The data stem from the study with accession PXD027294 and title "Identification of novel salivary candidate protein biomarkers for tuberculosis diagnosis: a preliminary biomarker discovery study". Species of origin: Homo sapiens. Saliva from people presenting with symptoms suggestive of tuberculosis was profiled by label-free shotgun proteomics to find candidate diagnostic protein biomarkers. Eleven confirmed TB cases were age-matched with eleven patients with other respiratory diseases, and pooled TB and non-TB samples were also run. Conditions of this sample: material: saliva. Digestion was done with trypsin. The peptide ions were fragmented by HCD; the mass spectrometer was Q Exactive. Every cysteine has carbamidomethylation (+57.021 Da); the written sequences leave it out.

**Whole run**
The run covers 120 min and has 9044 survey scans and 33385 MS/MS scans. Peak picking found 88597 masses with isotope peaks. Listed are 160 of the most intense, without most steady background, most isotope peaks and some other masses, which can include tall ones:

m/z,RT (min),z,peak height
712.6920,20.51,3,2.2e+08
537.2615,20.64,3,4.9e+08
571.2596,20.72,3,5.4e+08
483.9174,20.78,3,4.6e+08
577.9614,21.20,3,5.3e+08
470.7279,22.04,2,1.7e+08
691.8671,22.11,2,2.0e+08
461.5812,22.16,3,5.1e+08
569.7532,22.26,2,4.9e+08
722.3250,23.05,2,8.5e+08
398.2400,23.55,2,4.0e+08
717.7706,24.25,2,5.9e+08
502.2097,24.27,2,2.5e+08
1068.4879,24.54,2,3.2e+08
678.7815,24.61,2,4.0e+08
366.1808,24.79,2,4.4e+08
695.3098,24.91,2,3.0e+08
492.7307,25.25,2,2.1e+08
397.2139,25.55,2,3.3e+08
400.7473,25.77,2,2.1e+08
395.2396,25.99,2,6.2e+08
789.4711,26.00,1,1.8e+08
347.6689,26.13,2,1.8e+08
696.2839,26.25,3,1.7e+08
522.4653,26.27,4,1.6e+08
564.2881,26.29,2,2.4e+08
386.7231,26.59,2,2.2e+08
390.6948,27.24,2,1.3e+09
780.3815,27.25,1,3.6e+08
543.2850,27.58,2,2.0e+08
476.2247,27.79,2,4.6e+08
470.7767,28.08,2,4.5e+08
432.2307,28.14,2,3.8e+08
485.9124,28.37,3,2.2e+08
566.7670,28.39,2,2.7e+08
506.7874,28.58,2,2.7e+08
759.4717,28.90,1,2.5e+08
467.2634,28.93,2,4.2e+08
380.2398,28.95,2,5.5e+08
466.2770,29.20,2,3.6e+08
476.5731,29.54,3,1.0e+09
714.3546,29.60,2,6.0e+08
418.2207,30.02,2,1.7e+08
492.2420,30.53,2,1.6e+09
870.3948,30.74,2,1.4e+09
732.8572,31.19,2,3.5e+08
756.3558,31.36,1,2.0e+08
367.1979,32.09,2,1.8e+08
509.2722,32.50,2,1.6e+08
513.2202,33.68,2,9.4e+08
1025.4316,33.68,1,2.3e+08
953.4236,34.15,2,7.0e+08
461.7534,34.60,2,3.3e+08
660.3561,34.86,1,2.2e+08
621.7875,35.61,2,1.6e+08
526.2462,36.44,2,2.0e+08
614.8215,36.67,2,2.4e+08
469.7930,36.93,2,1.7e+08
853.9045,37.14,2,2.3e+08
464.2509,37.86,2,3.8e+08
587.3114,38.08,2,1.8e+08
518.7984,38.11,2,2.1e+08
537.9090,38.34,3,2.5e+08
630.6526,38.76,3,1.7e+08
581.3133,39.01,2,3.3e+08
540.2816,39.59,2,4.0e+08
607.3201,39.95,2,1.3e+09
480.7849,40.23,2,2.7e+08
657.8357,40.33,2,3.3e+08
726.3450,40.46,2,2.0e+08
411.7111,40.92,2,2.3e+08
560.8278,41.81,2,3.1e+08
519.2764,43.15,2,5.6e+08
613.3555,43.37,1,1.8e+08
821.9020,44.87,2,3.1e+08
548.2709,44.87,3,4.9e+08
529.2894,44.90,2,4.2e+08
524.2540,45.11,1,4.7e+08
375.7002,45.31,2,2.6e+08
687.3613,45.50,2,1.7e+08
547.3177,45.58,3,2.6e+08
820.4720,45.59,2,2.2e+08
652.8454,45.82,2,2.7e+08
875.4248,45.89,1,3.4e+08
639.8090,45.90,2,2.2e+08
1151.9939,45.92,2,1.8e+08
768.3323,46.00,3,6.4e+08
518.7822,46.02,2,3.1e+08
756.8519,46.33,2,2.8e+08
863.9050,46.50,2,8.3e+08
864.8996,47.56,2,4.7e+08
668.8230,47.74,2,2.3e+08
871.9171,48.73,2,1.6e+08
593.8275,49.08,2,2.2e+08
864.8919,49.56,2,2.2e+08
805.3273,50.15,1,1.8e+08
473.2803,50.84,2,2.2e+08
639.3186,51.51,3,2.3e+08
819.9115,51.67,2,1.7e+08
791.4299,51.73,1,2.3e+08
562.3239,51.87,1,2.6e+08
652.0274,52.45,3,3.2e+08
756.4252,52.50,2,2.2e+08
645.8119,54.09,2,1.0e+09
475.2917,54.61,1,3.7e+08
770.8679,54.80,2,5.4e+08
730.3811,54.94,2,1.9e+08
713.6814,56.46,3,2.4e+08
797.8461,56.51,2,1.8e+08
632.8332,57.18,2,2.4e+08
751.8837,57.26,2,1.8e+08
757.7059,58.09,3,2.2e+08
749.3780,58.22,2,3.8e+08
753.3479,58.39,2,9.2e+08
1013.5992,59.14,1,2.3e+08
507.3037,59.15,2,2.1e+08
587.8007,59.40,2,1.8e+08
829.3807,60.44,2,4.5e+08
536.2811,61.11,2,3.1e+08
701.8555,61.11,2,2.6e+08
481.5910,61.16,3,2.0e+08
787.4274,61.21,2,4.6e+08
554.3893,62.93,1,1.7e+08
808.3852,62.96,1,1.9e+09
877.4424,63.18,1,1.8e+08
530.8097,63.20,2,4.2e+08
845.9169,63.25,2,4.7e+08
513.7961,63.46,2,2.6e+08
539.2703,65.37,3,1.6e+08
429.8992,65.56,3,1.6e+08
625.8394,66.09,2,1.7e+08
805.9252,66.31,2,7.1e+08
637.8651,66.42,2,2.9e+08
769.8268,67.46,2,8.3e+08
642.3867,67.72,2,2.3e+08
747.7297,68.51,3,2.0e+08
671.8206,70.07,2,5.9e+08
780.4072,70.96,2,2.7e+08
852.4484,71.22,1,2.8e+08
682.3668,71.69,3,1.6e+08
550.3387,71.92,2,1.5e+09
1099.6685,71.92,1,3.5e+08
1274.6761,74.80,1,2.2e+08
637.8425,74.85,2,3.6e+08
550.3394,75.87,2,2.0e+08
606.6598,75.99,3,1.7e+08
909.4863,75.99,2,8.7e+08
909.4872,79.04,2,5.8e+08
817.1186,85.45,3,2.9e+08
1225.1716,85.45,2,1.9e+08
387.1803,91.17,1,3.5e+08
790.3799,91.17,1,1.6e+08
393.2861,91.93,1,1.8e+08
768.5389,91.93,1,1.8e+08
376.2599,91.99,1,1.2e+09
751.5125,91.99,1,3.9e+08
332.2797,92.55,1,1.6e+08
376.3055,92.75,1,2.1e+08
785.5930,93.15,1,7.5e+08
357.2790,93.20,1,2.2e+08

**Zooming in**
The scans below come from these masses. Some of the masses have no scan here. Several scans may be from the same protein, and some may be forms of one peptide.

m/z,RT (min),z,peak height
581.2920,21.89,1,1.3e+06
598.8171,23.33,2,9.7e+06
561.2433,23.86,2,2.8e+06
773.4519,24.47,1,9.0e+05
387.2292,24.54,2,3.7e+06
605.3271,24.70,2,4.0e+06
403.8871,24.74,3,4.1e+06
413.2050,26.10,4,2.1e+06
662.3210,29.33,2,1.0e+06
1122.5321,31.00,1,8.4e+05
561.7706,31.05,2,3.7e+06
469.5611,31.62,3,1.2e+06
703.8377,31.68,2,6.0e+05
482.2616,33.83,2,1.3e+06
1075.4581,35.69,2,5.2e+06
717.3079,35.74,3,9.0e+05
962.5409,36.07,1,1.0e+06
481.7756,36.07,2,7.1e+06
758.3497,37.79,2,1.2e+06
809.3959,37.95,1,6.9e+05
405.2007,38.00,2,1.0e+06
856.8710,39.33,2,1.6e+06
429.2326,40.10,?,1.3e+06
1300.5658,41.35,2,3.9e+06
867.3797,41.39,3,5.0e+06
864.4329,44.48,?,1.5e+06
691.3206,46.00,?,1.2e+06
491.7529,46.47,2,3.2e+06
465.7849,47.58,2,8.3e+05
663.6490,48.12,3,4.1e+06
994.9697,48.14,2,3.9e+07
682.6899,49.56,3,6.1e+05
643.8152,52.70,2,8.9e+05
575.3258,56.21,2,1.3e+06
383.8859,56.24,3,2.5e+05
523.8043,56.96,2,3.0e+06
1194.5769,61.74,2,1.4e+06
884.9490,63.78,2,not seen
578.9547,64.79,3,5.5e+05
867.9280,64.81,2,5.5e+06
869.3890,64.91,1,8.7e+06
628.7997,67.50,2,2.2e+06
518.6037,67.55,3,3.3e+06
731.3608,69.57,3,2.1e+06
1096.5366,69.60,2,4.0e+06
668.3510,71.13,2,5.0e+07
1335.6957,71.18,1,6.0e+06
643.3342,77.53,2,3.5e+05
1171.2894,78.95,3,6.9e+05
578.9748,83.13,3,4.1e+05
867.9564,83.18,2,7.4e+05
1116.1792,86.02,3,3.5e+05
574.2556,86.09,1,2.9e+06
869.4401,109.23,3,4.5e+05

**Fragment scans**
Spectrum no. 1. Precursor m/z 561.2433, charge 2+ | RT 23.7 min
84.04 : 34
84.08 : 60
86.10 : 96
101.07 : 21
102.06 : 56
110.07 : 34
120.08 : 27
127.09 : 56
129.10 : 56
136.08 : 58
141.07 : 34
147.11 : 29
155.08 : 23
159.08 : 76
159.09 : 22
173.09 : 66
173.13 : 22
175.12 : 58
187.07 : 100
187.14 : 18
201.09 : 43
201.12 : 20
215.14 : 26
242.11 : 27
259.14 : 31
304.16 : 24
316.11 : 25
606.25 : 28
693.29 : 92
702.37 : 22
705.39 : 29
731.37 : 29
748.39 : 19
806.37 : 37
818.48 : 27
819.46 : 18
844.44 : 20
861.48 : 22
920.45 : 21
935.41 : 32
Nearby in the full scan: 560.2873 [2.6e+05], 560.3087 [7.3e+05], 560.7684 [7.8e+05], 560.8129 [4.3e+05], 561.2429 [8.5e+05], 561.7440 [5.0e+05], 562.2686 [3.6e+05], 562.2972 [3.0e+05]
Peak labels:
y1: 175.12
y2: 304.16
y5: 693.29
y6: 806.37
y7: 935.41
b2: 187.07
b3: 316.11
a1: 102.06
a2: 159.08
imm. E-H2O: 84.04
imm. L/I: 86.10
Rank 1: EGELEEMER
Confidence: secure, 98%
From: Myosin-10 (MYH10, P35580)

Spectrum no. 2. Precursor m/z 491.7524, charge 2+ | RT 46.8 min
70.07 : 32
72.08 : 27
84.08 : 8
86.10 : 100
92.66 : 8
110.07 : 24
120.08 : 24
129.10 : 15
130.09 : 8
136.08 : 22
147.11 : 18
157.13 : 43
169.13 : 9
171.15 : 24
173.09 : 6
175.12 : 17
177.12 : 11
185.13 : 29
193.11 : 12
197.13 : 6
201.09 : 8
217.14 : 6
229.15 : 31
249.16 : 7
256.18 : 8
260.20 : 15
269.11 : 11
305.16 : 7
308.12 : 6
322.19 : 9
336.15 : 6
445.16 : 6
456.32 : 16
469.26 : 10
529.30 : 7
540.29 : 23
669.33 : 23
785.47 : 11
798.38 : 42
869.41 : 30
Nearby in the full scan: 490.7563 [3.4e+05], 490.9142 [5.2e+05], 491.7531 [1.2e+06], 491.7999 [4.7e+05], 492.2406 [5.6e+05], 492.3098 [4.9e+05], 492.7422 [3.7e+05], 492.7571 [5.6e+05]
Peak labels:
y1: 175.12
y2: 322.19
y3: 469.26
y4: 540.29
y5: 669.33
y6: 798.38
y7: 869.41
b2: 185.13
y2-NH3: 305.16
a2: 157.13
int(AE-CO): 173.09
int(AE): 201.09
imm. L/I: 86.10
imm. F: 120.08
Rank 1: LAEEAFFR
Confidence: secure, 99%
From: Furin (FURIN, P09958)

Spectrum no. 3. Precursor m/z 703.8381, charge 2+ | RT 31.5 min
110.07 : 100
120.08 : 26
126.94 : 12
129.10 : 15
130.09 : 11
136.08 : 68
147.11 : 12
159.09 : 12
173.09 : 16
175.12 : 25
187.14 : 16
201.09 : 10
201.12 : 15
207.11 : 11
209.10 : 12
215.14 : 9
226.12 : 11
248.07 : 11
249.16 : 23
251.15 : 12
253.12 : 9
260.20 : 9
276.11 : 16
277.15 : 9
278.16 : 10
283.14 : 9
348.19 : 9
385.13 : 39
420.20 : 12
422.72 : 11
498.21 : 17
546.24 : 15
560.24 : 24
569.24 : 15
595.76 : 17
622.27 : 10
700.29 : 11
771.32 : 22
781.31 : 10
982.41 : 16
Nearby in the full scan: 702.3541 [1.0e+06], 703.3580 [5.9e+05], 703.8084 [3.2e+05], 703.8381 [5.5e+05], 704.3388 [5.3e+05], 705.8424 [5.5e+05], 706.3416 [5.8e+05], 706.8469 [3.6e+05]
Peak labels:
b2: 248.07
b3: 385.13
b4: 498.21
b5: 569.24
b6: 700.29
b7: 771.32
b9: 982.41
b10^2: 560.24
b11^2: 595.76
int(APNH): 420.20
imm. H: 110.07
Rank 1: SCHLAMAPNHAVV
Confidence: secure, 99%
From: Lactotransferrin (LTF, P02788)

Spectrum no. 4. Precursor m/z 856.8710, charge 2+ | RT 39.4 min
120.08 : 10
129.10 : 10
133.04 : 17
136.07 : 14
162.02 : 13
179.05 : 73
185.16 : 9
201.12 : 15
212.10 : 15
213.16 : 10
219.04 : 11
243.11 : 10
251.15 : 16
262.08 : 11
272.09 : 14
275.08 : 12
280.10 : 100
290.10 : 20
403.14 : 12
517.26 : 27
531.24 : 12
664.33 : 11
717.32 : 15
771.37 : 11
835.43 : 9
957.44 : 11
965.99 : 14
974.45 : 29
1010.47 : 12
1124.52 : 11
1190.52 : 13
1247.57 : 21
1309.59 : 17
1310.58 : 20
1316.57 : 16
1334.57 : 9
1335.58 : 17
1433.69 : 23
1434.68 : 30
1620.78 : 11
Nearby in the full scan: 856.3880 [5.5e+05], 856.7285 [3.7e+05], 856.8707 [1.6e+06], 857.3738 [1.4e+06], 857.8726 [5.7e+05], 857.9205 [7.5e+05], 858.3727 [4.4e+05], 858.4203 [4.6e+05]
Peak labels:
y1: 179.05
y2: 280.10
y12: 1310.58
b4: 531.24
b5: 717.32
b8: 974.45
b10: 1190.52
b12: 1334.57
y2-H2O: 262.08
b12-H2O: 1316.57
int(LS): 201.12
int(NQ): 243.11
int(CN): 275.08
int(CNQ): 403.14
imm. C(cam): 133.04
Rank 1: KCNQWSGLSEGSVTC
Confidence: secure, 99%
From: Lactotransferrin (LTF, P02788)

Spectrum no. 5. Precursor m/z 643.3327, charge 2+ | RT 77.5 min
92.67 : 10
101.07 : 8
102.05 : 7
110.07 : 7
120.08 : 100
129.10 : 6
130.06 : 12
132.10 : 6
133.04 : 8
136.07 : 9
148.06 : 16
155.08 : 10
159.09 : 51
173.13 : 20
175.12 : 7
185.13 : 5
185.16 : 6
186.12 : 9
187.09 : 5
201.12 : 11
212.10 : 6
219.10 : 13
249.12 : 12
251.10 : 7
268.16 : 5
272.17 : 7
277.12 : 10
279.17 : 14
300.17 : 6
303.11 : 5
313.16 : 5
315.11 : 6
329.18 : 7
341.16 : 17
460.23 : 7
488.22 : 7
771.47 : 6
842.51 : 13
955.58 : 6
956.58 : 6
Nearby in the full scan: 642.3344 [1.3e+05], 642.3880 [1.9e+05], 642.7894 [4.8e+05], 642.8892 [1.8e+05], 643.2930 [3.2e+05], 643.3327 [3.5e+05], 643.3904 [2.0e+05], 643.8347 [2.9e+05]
Peak labels:
y1: 148.06
y2: 219.10
b2: 300.17
a2: 272.17
imm. E: 102.05
imm. C(cam): 133.04
imm. W: 159.09
Rank 1: WLLLCNPGLAE
Confidence: uncertain, 60%
From: Glycogen phosphorylase, liver form (PYGL, P06737), if the peptide is right

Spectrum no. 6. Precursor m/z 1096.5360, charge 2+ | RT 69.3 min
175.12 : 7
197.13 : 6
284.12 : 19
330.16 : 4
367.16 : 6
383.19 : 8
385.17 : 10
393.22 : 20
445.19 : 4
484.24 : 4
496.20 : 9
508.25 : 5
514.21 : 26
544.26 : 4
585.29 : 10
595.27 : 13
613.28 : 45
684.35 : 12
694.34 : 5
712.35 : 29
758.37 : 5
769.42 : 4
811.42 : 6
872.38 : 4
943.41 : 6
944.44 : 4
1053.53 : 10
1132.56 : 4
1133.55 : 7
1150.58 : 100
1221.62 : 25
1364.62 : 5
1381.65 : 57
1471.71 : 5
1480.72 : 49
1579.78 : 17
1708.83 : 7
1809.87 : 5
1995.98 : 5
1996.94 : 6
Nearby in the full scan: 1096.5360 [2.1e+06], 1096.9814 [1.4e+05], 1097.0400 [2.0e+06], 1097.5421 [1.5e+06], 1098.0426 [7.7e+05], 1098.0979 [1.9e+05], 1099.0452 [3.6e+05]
Peak labels:
y1: 175.12
y3: 393.22
y4: 508.25
y9: 1053.53
y10: 1150.58
y11: 1221.62
y12: 1381.65
y13: 1480.72
y14: 1579.78
y15: 1708.83
y16: 1809.87
b2: 197.13
b4: 383.19
b5: 484.24
b6: 613.28
b7: 712.35
b8: 811.42
y10-H2O: 1132.56
y10-NH3: 1133.55
y12-NH3: 1364.62
b6-H2O: 595.27
b7-H2O: 694.34
a6: 585.29
a7: 684.35
int(PAD): 284.12
int(TEV): 330.16
int(PADT): 385.17
int(DTEV): 445.19
int(PADTE): 514.21
Rank 1: VPADTEVVCAPPTAYIDFAR
Confidence: secure, 99%
From: Triosephosphate isomerase (TPI1, P60174)

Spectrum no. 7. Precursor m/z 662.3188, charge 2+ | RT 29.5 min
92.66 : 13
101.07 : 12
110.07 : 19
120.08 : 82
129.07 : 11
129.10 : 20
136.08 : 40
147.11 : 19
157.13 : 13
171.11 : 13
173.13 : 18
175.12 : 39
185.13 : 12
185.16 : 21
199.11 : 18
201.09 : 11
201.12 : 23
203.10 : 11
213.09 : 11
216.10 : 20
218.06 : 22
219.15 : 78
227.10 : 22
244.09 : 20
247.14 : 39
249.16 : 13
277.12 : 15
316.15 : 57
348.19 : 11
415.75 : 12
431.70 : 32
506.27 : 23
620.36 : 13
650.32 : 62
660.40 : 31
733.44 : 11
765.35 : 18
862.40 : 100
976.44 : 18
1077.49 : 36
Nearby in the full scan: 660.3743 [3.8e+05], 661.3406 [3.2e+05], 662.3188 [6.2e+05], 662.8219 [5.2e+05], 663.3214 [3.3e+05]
Peak labels:
y1: 175.12
y4: 506.27
y6: 650.32
y7: 765.35
y8: 862.40
y8^2: 431.70
y9: 976.44
y10: 1077.49
b2: 247.14
b3: 348.19
a2: 219.15
int(VT-CO): 173.13
int(VT): 201.12
int(PD): 213.09
int(TN): 216.10
imm. F: 120.08
imm. Y: 136.08
Rank 1: FVTNPDGSPAYR
Confidence: secure, 99%
From: Complement C3 (C3, P01024)

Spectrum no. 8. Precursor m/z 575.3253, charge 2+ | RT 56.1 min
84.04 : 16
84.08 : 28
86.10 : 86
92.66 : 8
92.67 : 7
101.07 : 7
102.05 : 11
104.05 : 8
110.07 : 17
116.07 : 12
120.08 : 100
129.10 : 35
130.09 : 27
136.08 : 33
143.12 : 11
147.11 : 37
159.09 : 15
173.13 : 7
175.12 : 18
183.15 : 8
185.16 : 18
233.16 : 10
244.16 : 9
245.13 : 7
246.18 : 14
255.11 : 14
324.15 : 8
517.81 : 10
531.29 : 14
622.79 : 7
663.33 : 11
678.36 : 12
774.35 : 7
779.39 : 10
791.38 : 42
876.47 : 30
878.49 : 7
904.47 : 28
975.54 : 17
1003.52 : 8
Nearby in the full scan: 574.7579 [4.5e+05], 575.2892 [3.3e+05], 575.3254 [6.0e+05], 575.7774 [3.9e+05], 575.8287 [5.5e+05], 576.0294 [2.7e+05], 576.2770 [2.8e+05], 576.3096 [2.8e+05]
Peak labels:
y1: 147.11
y2: 246.18
y5^2: 244.16
y9^2: 517.81
b5: 663.33
b7: 791.38
b8: 904.47
b9: 1003.52
y1-H2O: 129.10
y1-NH3: 130.09
b2-NH3: 255.11
b7-NH3: 774.35
a8: 876.47
a9: 975.54
int(PF): 245.13
imm. K-NH3: 84.08
imm. L/I: 86.10
imm. F: 120.08
Rank 1: DRPFFAGLVK
Confidence: secure, 99%
From: Nucleoside diphosphate kinase A (NME1, P15531) (or a close relative)

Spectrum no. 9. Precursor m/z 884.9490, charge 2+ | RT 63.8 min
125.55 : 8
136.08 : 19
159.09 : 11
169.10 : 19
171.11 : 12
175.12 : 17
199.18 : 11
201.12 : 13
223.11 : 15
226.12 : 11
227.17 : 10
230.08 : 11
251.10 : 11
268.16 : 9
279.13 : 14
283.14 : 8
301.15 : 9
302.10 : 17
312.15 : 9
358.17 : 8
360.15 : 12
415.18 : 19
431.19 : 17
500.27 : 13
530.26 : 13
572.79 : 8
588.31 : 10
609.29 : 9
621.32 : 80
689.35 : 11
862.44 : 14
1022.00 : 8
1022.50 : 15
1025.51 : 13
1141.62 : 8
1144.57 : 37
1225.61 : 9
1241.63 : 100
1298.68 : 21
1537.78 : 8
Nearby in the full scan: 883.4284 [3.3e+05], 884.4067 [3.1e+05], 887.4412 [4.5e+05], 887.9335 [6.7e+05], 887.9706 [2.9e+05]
Peak labels:
y1: 175.12
y10: 1144.57
y10^2: 572.79
y11: 1241.63
y11^2: 621.32
b2: 171.11
b4: 415.18
int(GED): 302.10
Rank 1: LGEDLPPTTELEEGLR
Confidence: probable, 85%
From: Ras GTPase-activating-like protein IQGAP1 (IQGAP1, P46940)

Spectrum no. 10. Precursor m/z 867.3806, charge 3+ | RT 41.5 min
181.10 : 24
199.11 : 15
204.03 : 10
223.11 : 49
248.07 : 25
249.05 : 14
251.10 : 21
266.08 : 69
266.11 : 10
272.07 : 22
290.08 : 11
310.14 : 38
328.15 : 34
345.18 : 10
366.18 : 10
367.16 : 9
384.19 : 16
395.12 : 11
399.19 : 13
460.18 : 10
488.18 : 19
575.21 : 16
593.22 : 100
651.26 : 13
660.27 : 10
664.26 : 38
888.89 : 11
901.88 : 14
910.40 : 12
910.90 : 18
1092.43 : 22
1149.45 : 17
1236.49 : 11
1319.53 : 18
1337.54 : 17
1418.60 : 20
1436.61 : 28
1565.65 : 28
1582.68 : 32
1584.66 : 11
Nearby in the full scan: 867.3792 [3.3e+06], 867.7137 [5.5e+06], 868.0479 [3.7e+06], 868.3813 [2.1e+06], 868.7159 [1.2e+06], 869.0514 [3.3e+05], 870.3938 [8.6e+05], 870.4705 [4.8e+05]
Peak labels:
y2: 266.08
y3: 395.12
y5: 593.22
y6: 664.26
b2: 251.10
b9: 1092.43
b10: 1149.45
b11: 1236.49
b12: 1337.54
b13: 1436.61
b14: 1565.65
y2-H2O: 248.07
y5-H2O: 575.21
b12-H2O: 1319.53
b12-H2O^2: 660.27
b13-H2O: 1418.60
b16-H2O^2: 910.40
b16-NH3^2: 910.90
a2: 223.11
a3: 310.14
int(PT-H2O): 181.10
int(PT): 199.11
int(EC-H2O): 272.07
int(EC): 290.08
int(PTE): 328.15
int(GSTV): 345.18
int(APTE): 399.19
int(PTEC): 488.18
Rank 1: SYSCQVTHEGSTVEK(carb)TVAPTECS
Confidence: probable, 90%
From: Immunoglobulin lambda constant 2 (IGLC2, P0DOY2) (or a close relative)

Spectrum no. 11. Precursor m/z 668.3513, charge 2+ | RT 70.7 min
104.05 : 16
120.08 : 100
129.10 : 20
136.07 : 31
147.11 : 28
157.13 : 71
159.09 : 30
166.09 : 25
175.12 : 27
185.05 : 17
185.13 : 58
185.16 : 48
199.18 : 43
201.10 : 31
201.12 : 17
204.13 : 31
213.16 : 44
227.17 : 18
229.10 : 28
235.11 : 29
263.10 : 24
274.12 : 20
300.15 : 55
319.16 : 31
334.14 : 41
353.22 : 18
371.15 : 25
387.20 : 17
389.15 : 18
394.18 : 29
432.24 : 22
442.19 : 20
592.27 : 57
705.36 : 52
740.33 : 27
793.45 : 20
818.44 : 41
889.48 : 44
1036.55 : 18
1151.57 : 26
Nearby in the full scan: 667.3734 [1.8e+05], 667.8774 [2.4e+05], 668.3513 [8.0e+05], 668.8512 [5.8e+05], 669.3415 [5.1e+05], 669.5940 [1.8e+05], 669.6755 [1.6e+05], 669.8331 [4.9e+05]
Peak labels:
y1: 147.11
y2: 204.13
y3: 319.16
y4: 432.24
y5: 592.27
y6: 705.36
y7: 818.44
y8: 889.48
y9: 1036.55
y10: 1151.57
b2: 185.13
b3: 300.15
y1-H2O: 129.10
a2: 157.13
int(LL-CO): 199.18
int(LL): 227.17
int(DF-CO): 235.11
int(DF): 263.10
int(LC): 274.12
int(ADF): 334.14
int(LLC): 387.20
int(CLD): 389.15
imm. F: 120.08
Rank 1: LADFALLCLDGK
Confidence: secure, 99%
From: Lactotransferrin (LTF, P02788)

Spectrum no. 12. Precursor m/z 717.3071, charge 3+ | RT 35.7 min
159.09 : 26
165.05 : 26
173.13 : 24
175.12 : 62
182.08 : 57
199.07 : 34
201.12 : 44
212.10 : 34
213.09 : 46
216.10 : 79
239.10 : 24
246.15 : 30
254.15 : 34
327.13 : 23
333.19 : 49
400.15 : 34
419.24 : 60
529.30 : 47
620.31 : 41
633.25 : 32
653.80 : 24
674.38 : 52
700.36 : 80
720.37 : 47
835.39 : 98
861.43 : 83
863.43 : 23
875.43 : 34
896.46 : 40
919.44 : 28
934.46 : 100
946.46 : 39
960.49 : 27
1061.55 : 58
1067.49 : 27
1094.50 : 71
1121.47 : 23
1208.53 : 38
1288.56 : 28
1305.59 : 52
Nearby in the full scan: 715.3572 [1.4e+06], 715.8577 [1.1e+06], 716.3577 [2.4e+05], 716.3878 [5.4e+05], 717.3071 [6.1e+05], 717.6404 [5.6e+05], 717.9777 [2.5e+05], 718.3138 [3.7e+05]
Peak labels:
y1: 182.08
y2: 239.10
y6: 720.37
y7: 835.39
y8: 934.46
y9: 1094.50
y10: 1208.53
y11: 1305.59
b2: 216.10
b6: 633.25
y11-NH3: 1288.56
b2-NH3: 199.07
b3-NH3: 327.13
Rank 1: SQQSSDPDPNCVDRPVEGY
Confidence: secure, 99%
From: Lactotransferrin (LTF, P02788)

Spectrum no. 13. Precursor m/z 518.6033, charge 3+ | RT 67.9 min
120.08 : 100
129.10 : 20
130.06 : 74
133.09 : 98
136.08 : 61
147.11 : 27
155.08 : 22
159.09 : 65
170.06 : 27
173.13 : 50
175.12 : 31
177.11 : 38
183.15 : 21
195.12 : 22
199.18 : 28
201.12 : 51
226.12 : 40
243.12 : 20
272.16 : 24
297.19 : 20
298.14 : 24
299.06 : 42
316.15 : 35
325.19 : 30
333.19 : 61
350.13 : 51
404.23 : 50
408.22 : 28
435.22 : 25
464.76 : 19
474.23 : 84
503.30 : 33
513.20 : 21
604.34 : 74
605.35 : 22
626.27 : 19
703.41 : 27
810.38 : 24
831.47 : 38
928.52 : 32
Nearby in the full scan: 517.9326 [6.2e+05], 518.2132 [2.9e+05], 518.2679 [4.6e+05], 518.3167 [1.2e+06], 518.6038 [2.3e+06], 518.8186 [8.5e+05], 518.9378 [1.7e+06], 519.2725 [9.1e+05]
Peak labels:
y1: 147.11
y2: 333.19
y3: 404.23
y4: 503.30
y5: 604.34
y6: 703.41
y8: 831.47
y9: 928.52
y9^2: 464.76
b2: 201.12
b3: 316.15
b5: 626.27
y1-H2O: 129.10
b3-H2O: 298.14
a2: 173.13
int(PG): 155.08
int(PGA): 226.12
int(AVT): 272.16
int(PGAV): 325.19
int(SDF): 350.13
int(SDFY): 513.20
imm. F: 120.08
imm. Y: 136.08
imm. W: 159.09
Rank 1: ISDFYPGAVTVAWK
Confidence: secure, 99%
From: Immunoglobulin lambda constant 2 (IGLC2, P0DOY2) (or a close relative)

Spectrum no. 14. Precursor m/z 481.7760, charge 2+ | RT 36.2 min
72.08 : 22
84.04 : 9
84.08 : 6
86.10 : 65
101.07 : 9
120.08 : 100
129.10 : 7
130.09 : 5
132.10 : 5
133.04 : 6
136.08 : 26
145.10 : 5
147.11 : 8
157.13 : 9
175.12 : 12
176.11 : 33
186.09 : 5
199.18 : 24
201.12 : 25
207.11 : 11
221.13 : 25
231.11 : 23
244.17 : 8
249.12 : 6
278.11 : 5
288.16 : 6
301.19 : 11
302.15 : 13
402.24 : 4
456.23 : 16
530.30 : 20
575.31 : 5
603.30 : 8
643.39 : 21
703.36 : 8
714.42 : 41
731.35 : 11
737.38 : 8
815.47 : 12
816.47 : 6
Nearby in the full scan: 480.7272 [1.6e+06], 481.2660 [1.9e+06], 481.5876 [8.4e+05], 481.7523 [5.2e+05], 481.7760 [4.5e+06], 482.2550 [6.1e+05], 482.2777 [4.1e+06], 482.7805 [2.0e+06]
Peak labels:
y1: 175.12
y3: 402.24
y4: 530.30
y5: 643.39
y6: 714.42
y7: 815.47
b2: 249.12
b2-H2O: 231.11
b3-H2O: 302.15
a2: 221.13
imm. Q-NH3: 84.04
imm. L/I: 86.10
imm. Q: 101.07
imm. F: 120.08
Rank 1: FTAIQNLR
Confidence: secure, 99%
From: Lactotransferrin (LTF, P02788)

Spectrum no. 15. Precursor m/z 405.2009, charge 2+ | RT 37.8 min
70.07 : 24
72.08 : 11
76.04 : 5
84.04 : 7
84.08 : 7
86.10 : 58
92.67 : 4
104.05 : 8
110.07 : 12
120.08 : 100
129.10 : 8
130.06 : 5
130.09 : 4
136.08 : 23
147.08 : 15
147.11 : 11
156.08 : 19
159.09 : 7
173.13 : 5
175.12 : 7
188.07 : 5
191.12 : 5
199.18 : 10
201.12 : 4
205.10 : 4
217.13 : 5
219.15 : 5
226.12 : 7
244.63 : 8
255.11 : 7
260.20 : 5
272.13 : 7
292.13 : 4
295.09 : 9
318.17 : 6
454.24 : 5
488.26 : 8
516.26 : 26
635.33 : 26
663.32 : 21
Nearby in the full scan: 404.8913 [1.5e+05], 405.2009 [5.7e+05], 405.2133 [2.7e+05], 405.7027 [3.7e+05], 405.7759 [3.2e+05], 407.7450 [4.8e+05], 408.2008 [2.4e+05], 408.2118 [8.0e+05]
Peak labels:
y1: 76.04
y2: 147.08
b2: 272.13
b4: 516.26
b5: 663.32
b2-NH3: 255.11
a4: 488.26
a5: 635.33
imm. P: 70.07
imm. F: 120.08
Rank 1: DRPFFAG
Confidence: probable, 90%
From: Nucleoside diphosphate kinase A (NME1, P15531) (or a close relative)

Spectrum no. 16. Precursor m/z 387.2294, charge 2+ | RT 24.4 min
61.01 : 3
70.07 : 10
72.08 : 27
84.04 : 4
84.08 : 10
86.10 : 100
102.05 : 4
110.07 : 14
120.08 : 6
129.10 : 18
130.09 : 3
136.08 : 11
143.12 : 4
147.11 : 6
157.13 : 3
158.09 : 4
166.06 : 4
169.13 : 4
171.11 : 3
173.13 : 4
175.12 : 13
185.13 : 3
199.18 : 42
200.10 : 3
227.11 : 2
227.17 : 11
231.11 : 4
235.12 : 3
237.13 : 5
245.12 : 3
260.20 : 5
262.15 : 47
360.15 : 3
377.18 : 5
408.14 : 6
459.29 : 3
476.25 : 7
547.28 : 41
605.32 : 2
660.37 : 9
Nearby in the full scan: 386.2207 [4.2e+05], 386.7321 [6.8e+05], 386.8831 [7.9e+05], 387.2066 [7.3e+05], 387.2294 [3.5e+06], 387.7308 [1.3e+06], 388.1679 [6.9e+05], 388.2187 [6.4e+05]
Peak labels:
y1: 175.12
y2: 262.15
y3: 377.18
y4: 476.25
y5: 547.28
y6: 660.37
b2: 227.17
y1-NH3: 158.09
y2-NH3: 245.12
y3-NH3: 360.15
a2: 199.18
int(AV-CO): 143.12
int(LA-CO): 157.13
int(AV): 171.11
int(LA): 185.13
imm. V: 72.08
imm. L/I: 86.10
Rank 1: LLAVDSR
Confidence: secure, 99%
From: Desmoglein-1 (DSG1, Q02413), a common contaminant

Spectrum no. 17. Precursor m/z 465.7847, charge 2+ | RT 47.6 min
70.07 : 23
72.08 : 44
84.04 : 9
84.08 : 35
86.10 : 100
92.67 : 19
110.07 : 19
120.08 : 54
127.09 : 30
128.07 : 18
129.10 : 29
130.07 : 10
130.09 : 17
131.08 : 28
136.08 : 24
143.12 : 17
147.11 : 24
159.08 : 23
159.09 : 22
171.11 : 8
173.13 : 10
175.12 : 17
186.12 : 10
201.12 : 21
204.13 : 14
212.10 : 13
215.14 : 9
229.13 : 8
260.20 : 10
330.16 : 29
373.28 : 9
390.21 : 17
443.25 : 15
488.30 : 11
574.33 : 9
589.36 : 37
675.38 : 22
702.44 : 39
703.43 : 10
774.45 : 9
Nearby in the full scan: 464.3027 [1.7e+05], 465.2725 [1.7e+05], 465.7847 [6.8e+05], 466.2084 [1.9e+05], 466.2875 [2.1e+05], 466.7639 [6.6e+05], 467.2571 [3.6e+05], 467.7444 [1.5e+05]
Peak labels: -
Rank 1: none found

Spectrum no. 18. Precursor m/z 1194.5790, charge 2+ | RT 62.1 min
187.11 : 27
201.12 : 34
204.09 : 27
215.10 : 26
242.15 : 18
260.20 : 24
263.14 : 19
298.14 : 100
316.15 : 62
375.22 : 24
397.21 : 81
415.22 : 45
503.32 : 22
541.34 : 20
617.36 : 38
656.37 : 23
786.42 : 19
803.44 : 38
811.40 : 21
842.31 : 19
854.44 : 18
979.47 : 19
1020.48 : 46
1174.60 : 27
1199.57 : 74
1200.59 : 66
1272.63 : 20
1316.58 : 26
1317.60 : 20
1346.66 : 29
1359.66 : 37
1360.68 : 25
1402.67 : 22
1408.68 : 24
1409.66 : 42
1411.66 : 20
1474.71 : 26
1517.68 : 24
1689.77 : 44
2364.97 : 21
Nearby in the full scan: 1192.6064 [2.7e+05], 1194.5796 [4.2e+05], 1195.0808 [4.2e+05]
Peak labels:
y2: 260.20
y3: 375.22
y5: 617.36
y6: 803.44
y12: 1402.67
b2: 215.10
b3: 316.15
b4: 415.22
y6-NH3: 786.42
b3-H2O: 298.14
b4-H2O: 397.21
a2: 187.11
int(VT): 201.12
int(LQ): 242.15
Rank 1: DVTVLQNTDGNNNEAWAK(carb)DLK
Confidence: favoured, 75%
From: Lactotransferrin (LTF, P02788), if the peptide is right

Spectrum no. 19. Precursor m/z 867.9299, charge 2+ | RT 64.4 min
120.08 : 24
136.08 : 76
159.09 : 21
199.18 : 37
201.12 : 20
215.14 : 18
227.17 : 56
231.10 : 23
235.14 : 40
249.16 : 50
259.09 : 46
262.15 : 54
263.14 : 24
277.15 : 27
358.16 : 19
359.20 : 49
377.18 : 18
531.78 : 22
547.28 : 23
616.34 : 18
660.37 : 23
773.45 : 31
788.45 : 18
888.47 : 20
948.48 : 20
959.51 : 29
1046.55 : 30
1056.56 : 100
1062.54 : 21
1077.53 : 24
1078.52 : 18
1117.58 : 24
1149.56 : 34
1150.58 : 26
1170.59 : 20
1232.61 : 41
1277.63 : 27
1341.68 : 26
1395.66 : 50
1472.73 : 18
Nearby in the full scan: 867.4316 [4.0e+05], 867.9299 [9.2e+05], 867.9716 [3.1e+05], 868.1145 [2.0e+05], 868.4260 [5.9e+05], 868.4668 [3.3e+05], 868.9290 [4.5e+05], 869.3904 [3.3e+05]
Against scan 16, this peptide measures about 961.40 Da heavier. Shared peaks include scan 16's y2, y3, y5 and y6.
Peak labels:
y2: 262.15
y3: 377.18
y5: 547.28
y6: 660.37
y7: 773.45
y8: 888.47
y9: 959.51
y10: 1056.56
y11: 1170.59
y13: 1341.68
y14: 1472.73
b2: 263.14
a2: 235.14
imm. Y: 136.08
Rank 1: YVMGNNPADLLAVDSR
Confidence: secure, 99%
From: Desmoglein-1 (DSG1, Q02413), a common contaminant

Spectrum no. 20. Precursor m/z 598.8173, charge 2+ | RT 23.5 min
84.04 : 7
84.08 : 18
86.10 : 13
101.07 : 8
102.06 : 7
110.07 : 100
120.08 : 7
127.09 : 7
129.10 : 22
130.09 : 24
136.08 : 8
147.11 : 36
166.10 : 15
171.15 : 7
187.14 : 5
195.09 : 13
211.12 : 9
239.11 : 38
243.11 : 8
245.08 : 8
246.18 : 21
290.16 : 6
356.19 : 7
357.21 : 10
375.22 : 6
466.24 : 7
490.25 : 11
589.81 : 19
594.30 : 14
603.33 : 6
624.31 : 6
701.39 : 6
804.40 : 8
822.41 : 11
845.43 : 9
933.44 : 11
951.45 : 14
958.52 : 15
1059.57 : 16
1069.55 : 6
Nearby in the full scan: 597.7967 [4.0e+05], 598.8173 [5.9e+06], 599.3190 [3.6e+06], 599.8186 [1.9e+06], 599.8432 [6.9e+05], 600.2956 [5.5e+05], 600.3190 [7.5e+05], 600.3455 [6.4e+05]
Peak labels:
y1: 147.11
y2: 246.18
y3: 375.22
y4: 490.25
y5: 603.33
y7: 845.43
y8: 958.52
y9: 1059.57
b2: 239.11
b4: 466.24
b5: 594.30
b7: 822.41
b8: 951.45
y1-H2O: 129.10
y1-NH3: 130.09
y3-H2O: 357.21
b7-H2O: 804.40
b8-H2O: 933.44
a2: 211.12
prec-H2O^2: 589.81
int(NQ): 243.11
int(DE): 245.08
int(LNQ): 356.19
imm. E-H2O: 84.04
imm. K-NH3: 84.08
imm. L/I: 86.10
imm. Q: 101.07
imm. E: 102.06
imm. H: 110.07
Rank 1: HTLNQIDEVK
Confidence: secure, 99%
From: Alpha-2-HS-glycoprotein (AHSG, P02765)

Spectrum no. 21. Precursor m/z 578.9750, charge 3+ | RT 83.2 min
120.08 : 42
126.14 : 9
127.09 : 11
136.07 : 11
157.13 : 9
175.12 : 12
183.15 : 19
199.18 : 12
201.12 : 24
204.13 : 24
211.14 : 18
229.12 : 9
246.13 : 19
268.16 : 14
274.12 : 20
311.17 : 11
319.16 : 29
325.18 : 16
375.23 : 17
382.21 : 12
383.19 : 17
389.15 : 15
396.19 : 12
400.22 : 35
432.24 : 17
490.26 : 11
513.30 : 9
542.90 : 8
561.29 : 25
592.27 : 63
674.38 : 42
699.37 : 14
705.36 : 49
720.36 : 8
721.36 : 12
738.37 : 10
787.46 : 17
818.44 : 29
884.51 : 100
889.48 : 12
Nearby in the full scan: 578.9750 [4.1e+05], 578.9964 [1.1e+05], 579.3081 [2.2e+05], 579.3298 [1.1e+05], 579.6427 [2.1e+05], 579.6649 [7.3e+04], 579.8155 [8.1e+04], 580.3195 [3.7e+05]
Compared with scan 11, this peptide measures about 399.22 Da heavier. Recurring here: scan 11's y2, y3, y4, y5, y6, y7 and y8. Shifted by that mass: that scan's b3 to 699.37 (b6 here).
Peak labels:
y2: 204.13
y3: 319.16
y4: 432.24
y5: 592.27
y6: 705.36
y7: 818.44
y8: 889.48
b2: 229.12
b3: 400.22
b4: 513.30
b6: 699.37
b3-H2O: 382.21
b3-NH3: 383.19
a2: 201.12
int(LC-CO): 246.13
int(LC): 274.12
int(CLD): 389.15
imm. F: 120.08
Rank 1: DLK(carb)LADFALLCLDGK
Confidence: probable, 90%
From: Lactotransferrin (LTF, P02788)

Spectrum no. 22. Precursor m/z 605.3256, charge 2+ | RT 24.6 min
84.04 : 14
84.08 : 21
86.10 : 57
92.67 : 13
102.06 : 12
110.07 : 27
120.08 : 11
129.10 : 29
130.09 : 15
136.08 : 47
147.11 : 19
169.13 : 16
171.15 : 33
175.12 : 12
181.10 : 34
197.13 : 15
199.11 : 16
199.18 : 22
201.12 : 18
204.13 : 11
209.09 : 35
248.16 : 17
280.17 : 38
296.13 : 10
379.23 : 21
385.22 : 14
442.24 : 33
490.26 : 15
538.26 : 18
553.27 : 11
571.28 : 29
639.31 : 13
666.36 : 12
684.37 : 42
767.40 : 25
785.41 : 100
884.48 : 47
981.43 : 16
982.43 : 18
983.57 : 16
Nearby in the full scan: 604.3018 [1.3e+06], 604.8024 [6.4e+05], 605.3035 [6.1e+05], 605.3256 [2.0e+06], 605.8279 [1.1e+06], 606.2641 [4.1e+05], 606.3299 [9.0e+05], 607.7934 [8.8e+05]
Peak labels:
y1: 147.11
y2: 248.16
y3: 385.22
y4: 442.24
y5: 571.28
y6: 684.37
y7: 785.41
y8: 884.48
y1-H2O: 129.10
y1-NH3: 130.09
y5-H2O: 553.27
y6-H2O: 666.36
y7-H2O: 767.40
b2-H2O: 209.09
a1: 102.06
a2: 199.11
int(PV-CO): 169.13
int(PV): 197.13
int(VT): 201.12
int(GHT): 296.13
imm. E-H2O: 84.04
imm. K-NH3: 84.08
imm. L/I: 86.10
imm. H: 110.07
Rank 1: EPVVTLEGHTK
Confidence: secure, 99%
From: Coronin-1A (CORO1A, P31146)

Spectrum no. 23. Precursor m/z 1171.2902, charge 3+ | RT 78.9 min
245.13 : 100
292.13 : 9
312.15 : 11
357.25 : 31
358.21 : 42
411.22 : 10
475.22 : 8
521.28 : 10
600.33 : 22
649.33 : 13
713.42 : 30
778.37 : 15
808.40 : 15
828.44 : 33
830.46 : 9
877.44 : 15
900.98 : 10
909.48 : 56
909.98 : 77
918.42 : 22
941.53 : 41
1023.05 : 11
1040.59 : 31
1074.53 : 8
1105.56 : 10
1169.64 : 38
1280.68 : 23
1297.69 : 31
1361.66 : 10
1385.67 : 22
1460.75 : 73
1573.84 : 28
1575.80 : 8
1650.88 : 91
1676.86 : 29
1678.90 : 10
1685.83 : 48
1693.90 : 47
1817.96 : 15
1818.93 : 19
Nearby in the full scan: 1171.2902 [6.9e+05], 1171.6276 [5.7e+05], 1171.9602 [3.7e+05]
Peak labels:
y3: 357.25
y6: 600.33
y7: 713.42
y8: 828.44
y9: 941.53
y10: 1040.59
y11: 1169.64
y12: 1297.69
y13: 1460.75
y14: 1573.84
y16: 1817.96
y16^2: 909.48
b15-H2O: 1676.86
int(FP): 245.13
int(YQ): 292.13
int(PFI): 358.21
int(PFIY): 521.28
int(PFIYQ): 649.33
int(PFIYQE): 778.37
y16^2+i: 909.98
Rank 1: KLHNLNSNWFPAGSKPFIYQEVIDLGGEPIK
Confidence: probable, 90%
From: Alpha-amylase 2B (AMY2B, P19961) (or a close relative)

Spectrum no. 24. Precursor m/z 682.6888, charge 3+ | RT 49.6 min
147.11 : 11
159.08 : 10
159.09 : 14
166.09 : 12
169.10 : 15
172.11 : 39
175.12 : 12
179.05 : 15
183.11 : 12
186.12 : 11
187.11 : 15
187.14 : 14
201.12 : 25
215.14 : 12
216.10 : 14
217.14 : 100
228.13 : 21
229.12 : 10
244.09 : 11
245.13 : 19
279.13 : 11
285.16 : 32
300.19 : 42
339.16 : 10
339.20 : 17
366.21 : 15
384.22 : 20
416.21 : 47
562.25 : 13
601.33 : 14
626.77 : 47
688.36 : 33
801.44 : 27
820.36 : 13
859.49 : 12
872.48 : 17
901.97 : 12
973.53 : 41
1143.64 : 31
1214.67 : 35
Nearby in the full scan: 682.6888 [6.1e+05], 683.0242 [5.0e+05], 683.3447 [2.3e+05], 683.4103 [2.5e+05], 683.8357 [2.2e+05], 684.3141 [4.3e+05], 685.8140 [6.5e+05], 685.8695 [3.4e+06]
Peak labels:
y1: 147.11
y4: 416.21
y6: 601.33
y7: 688.36
y8: 801.44
y9: 872.48
y10: 973.53
y12: 1143.64
y13: 1214.67
b2: 245.13
a2: 217.14
int(SA): 159.08
int(SV-H2O): 169.10
int(IS-H2O): 183.11
int(GK): 186.12
int(SV): 187.11
int(IT-CO): 187.14
int(IS): 201.12
int(IT): 215.14
int(SAG): 216.10
int(VAG): 228.13
int(GGE): 244.09
Rank 1: MISAGGESVAGITAISGKPGDK
Confidence: probable, 90%
From: Calpastatin (CAST, P20810)

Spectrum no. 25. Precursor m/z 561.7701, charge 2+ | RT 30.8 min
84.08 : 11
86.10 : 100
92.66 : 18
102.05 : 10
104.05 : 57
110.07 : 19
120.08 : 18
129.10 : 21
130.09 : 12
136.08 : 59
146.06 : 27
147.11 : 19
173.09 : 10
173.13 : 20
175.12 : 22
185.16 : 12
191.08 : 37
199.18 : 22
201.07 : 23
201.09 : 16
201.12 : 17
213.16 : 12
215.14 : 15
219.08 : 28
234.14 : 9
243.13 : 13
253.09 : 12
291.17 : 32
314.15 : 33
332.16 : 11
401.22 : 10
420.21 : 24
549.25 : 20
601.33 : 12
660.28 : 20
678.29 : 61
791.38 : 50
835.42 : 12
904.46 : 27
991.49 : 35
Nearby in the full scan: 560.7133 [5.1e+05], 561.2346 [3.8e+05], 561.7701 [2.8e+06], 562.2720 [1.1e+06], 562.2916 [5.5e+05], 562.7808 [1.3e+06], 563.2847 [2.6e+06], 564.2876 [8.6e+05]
Peak labels:
y1: 147.11
y2: 234.14
y3: 291.17
y4: 420.21
y5: 549.25
y6: 678.29
y7: 791.38
y8: 904.46
y9: 991.49
b2: 219.08
b3: 332.16
y1-H2O: 129.10
y1-NH3: 130.09
y6-H2O: 660.28
b2-H2O: 201.07
b3-H2O: 314.15
a2: 191.08
int(SL-CO): 173.13
int(SL): 201.12
int(IE-CO): 215.14
int(IE): 243.13
imm. K-NH3: 84.08
imm. L/I: 86.10
imm. E: 102.05
imm. M: 104.05
Rank 1: MSLIEEEGSK
Confidence: secure, 99%
From: Glycogen phosphorylase, liver form (PYGL, P06737)

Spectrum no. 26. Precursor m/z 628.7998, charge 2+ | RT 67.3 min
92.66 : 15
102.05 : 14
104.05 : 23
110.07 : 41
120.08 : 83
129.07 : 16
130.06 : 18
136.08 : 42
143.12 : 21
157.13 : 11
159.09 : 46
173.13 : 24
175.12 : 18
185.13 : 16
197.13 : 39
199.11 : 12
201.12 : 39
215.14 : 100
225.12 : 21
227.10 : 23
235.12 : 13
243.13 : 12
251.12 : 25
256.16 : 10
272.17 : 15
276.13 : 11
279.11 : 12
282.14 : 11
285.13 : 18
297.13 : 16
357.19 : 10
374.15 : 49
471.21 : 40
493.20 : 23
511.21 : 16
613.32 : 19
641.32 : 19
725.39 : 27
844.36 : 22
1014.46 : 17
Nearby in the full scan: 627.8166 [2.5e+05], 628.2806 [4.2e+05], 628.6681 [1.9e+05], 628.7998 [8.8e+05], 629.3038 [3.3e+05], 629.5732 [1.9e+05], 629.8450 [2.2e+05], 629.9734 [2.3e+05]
Peak labels:
y3: 374.15
y4: 511.21
y6: 844.36
y8: 1014.46
b2: 243.13
y4-H2O: 493.20
b2-H2O: 225.12
b3-H2O: 282.14
a1: 102.05
a2: 215.14
int(PE-CO): 199.11
int(PE): 227.10
int(HP): 235.12
int(FH): 285.13
int(GLW): 357.19
int(WFH): 471.21
imm. H: 110.07
imm. F: 120.08
imm. W: 159.09
Rank 1: EIGLWFHPEE
Confidence: favoured, 75%
From: Nucleoside diphosphate kinase A (NME1, P15531), if the peptide is right

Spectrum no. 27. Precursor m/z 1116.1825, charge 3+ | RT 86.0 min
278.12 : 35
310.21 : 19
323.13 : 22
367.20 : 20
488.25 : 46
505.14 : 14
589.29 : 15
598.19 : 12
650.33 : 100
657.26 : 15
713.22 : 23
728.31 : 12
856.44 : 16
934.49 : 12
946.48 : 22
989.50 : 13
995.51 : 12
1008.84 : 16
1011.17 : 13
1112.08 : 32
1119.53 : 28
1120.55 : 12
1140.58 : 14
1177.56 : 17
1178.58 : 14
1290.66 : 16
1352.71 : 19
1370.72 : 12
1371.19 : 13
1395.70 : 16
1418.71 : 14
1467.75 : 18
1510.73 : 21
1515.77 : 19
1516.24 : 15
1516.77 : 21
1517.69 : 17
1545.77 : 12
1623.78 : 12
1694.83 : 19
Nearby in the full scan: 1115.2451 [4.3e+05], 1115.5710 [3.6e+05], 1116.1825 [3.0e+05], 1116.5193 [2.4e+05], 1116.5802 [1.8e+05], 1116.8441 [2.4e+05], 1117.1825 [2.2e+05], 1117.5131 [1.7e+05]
Peak labels:
y3: 367.20
y5: 650.33
y11: 1395.70
y12: 1510.73
y14: 1694.83
b3: 323.13
b5: 598.19
b6: 713.22
Rank 1: QPN(-nh3)CDDPETEEAALVAIDYINQNLPWGYK
Confidence: outside chance, 30%
Could also be: Q(-nh3)PNCDDPETEEAALVAIDYINQNLPWGYK (outside chance, 10%)
From: Alpha-2-HS-glycoprotein (AHSG, P02765), if the peptide is right

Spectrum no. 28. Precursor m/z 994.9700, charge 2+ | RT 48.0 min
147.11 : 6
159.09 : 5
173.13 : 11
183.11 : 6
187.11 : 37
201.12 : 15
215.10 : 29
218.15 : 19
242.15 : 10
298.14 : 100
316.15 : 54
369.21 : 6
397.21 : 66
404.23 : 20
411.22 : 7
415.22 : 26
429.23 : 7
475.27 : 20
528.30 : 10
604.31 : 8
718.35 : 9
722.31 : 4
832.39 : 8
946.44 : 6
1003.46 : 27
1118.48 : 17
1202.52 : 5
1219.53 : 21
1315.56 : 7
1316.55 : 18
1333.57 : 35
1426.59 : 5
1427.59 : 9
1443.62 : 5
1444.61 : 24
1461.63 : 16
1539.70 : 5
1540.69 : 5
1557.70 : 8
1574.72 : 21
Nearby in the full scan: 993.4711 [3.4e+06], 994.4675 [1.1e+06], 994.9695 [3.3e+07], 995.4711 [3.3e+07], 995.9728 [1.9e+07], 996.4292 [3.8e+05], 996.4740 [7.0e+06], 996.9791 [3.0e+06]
Peak labels:
y1: 147.11
y2: 218.15
y3: 404.23
y4: 475.27
y5: 604.31
y6: 718.35
y7: 832.39
y8: 946.44
y9: 1003.46
y10: 1118.48
y11: 1219.53
y12: 1333.57
y13: 1461.63
y14: 1574.72
b2: 215.10
b3: 316.15
b4: 415.22
b5: 528.30
y2-NH3: 201.12
y12-H2O: 1315.56
y12-NH3: 1316.55
y13-H2O: 1443.62
y13-NH3: 1444.61
y13-H2O^2: 722.31
y14-NH3: 1557.70
b3-H2O: 298.14
b4-H2O: 397.21
a2: 187.11
int(LQ): 242.15
imm. W: 159.09
Rank 1: DVTVLQNTDGNNNEAWAK
Confidence: secure, 99%
From: Lactotransferrin (LTF, P02788)

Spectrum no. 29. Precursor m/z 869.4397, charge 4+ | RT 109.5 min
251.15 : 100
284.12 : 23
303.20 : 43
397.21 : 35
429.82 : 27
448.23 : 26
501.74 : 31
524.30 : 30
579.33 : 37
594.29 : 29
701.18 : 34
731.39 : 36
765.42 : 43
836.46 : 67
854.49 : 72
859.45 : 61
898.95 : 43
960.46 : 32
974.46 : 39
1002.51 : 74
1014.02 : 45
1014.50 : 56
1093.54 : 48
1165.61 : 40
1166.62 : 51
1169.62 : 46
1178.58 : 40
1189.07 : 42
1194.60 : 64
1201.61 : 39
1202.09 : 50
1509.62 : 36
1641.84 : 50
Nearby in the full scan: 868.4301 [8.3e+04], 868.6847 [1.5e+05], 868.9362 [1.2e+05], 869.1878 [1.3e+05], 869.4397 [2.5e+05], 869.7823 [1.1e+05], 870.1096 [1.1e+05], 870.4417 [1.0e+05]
Peak labels: -
Rank 1: unknown

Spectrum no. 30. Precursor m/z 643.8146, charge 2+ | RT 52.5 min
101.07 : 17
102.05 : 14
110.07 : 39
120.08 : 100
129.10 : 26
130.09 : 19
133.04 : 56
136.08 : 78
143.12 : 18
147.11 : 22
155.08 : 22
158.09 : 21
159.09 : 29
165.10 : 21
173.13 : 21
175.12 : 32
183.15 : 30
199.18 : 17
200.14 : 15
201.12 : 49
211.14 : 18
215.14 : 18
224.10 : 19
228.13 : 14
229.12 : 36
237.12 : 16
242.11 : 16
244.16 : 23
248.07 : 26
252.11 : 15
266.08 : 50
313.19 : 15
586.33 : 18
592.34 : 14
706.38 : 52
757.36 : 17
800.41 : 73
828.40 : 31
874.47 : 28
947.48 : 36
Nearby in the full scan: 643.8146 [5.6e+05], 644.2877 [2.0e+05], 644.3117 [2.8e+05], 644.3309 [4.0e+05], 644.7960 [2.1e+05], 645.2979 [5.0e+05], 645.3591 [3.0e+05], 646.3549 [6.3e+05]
Peak labels:
y2: 266.08
b2: 229.12
b5: 592.34
b6: 706.38
b8: 874.47
y2-H2O: 248.07
a2: 201.12
imm. E: 102.05
imm. H: 110.07
imm. F: 120.08
imm. C(cam): 133.04
Rank 1: VELLHNPAFCS
Confidence: secure, 99%
From: Complement C3 (C3, P01024)

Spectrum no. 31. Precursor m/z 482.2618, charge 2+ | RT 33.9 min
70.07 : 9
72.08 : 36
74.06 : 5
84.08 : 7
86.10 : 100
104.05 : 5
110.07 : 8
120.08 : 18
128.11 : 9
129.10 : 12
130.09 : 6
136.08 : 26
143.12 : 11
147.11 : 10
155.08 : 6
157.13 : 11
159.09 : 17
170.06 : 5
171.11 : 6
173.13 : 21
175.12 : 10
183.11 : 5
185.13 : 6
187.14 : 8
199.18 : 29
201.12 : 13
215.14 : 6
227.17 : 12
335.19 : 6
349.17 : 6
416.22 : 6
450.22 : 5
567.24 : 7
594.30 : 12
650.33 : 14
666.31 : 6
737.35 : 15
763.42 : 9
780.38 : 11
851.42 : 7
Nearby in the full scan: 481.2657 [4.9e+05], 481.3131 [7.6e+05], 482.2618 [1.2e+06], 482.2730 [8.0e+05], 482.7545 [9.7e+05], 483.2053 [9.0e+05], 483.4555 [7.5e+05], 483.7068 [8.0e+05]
Peak labels:
y1: 147.11
y3: 349.17
y5: 567.24
y6: 666.31
y7: 737.35
b2: 227.17
y1-H2O: 129.10
y1-NH3: 130.09
a2: 199.18
int(AV-CO): 143.12
int(LA-CO): 157.13
int(AV): 171.11
int(LA): 185.13
imm. V: 72.08
imm. K-NH3: 84.08
imm. L/I: 86.10
imm. M: 104.05
Rank 1: ILAVSMSDK
Confidence: probable, 90%
From: Complement C3 (C3, P01024)

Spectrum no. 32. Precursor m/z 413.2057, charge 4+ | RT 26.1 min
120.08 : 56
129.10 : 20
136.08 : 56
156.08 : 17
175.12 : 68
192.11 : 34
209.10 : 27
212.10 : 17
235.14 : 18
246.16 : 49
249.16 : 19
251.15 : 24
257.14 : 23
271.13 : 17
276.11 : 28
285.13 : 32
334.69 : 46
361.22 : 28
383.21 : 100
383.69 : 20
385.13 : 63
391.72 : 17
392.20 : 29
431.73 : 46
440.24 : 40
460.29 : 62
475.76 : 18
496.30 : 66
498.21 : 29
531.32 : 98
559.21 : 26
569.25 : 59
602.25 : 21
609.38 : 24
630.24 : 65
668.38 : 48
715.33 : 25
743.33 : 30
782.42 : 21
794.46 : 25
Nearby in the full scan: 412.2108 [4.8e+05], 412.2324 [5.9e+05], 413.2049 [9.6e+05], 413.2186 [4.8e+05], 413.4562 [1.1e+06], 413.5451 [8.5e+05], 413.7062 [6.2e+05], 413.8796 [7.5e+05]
Relative to scan 3, the neutral mass is about 243.13 Da heavier. The peaks in common include that scan's b3, b4 and b5.
Peak labels:
y1: 175.12
y3: 361.22
y4: 460.29
y5: 531.32
y6: 668.38
y6^2: 334.69
y7: 782.42
y7^2: 391.72
y8^2: 440.24
y9^2: 475.76
b3: 385.13
b4: 498.21
b5: 569.25
y8-NH3^2: 431.73
int(HA): 209.10
int(PN): 212.10
int(HL): 251.15
Rank 1: SCHLAMAPNHAVVSR
Confidence: secure, 99%
From: Lactotransferrin (LTF, P02788)

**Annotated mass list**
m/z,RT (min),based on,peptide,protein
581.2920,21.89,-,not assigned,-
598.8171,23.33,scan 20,HTLNQIDEVK,AHSG
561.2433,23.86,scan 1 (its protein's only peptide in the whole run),EGELEEMER,MYH10 (rests on one peptide)
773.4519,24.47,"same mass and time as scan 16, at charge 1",LLAVDSR,"DSG1, a contaminant"
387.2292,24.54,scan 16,LLAVDSR,"DSG1, a contaminant"
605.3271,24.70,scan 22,EPVVTLEGHTK,CORO1A
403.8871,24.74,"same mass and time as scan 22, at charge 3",EPVVTLEGHTK,CORO1A
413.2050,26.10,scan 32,SCHLAMAPNHAVVSR,LTF
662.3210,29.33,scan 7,FVTNPDGSPAYR,C3
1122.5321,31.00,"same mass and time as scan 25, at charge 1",MSLIEEEGSK,PYGL
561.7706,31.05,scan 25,MSLIEEEGSK,PYGL
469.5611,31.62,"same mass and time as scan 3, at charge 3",SCHLAMAPNHAVV,LTF
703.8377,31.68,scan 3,SCHLAMAPNHAVV,LTF
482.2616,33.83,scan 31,ILAVSMSDK,C3
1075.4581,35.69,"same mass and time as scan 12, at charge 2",SQQSSDPDPNCVDRPVEGY,LTF
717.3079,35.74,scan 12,SQQSSDPDPNCVDRPVEGY,LTF
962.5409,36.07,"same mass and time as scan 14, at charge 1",FTAIQNLR,LTF
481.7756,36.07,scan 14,FTAIQNLR,LTF
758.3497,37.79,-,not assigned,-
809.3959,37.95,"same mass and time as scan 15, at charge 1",DRPFFAG,NME1 (or a close relative)
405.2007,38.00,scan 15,DRPFFAG,NME1 (or a close relative)
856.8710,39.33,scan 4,KCNQWSGLSEGSVTC,LTF
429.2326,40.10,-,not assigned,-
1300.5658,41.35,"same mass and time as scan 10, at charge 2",SYSCQVTHEGSTVEK(carb)TVAPTECS,IGLC2 (or a close relative)
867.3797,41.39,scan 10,SYSCQVTHEGSTVEK(carb)TVAPTECS,IGLC2 (or a close relative)
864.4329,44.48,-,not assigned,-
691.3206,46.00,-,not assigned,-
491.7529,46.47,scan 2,LAEEAFFR,FURIN
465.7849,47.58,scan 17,not assigned,-
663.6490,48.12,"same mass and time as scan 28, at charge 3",DVTVLQNTDGNNNEAWAK,LTF
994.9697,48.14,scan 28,DVTVLQNTDGNNNEAWAK,LTF
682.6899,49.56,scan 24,MISAGGESVAGITAISGKPGDK,CAST
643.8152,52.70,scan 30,VELLHNPAFCS,C3
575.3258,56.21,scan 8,DRPFFAGLVK,NME1 (or a close relative)
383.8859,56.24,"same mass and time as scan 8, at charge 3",DRPFFAGLVK,NME1 (or a close relative)
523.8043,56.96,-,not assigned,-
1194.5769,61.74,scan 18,DVTVLQNTDGNNNEAWAK(carb)DLK (uncertain),"LTF, if the peptide is right"
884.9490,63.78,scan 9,LGEDLPPTTELEEGLR,IQGAP1
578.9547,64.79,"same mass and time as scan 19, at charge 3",YVMGNNPADLLAVDSR,"DSG1, a contaminant"
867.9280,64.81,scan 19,YVMGNNPADLLAVDSR,"DSG1, a contaminant"
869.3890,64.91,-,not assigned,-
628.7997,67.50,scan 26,EIGLWFHPEE (uncertain),"NME1, if the peptide is right"
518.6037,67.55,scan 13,ISDFYPGAVTVAWK,IGLC2 (or a close relative)
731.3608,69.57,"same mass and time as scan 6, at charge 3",VPADTEVVCAPPTAYIDFAR,TPI1
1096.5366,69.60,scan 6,VPADTEVVCAPPTAYIDFAR,TPI1
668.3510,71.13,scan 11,LADFALLCLDGK,LTF
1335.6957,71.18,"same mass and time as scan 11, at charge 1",LADFALLCLDGK,LTF
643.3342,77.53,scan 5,WLLLCNPGLAE (uncertain),"PYGL, if the peptide is right"
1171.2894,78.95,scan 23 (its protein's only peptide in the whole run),KLHNLNSNWFPAGSKPFIYQEVIDLGGEPIK,AMY2B (or a close relative) (rests on one peptide)
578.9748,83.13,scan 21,DLK(carb)LADFALLCLDGK,LTF
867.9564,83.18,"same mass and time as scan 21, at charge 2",DLK(carb)LADFALLCLDGK,LTF
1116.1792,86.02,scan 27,QPN(-nh3)CDDPETEEAALVAIDYINQNLPWGYK (only a guess),"AHSG, if the peptide is right"
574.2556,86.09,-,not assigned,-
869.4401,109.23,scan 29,not assigned,-

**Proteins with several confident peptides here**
- Scans 3, 4, 11, 12, 14, 21, 28 and 32: 8 peptides of Lactotransferrin (LTF, P02788). These scans cover residues 344-351, 376-390, 436-454, 566-598 and 607-621 of its 710 residues. Scan 18 may belong here too.
- Scans 7, 30 and 31: 3 peptides of Complement C3 (C3, P01024). These scans cover residues 375-386, 804-812 and 864-874 of its 1663 residues.
- Scans 8 and 15: 2 peptides of Nucleoside diphosphate kinase A (NME1, P15531). These scans cover residues 57-66 of its 152 residues. Each could also come from a close relative. Scan 26 may belong here too.
- Scans 10 and 13: 2 peptides of Immunoglobulin lambda constant 2 (IGLC2, P0DOY2). These scans cover residues 30-43 and 84-106 of its 106 residues. Each could also come from a close relative.
- Scans 16 and 19: 2 peptides of Desmoglein-1 (DSG1, Q02413), a common contaminant. These scans cover residues 423-438 of its 1049 residues.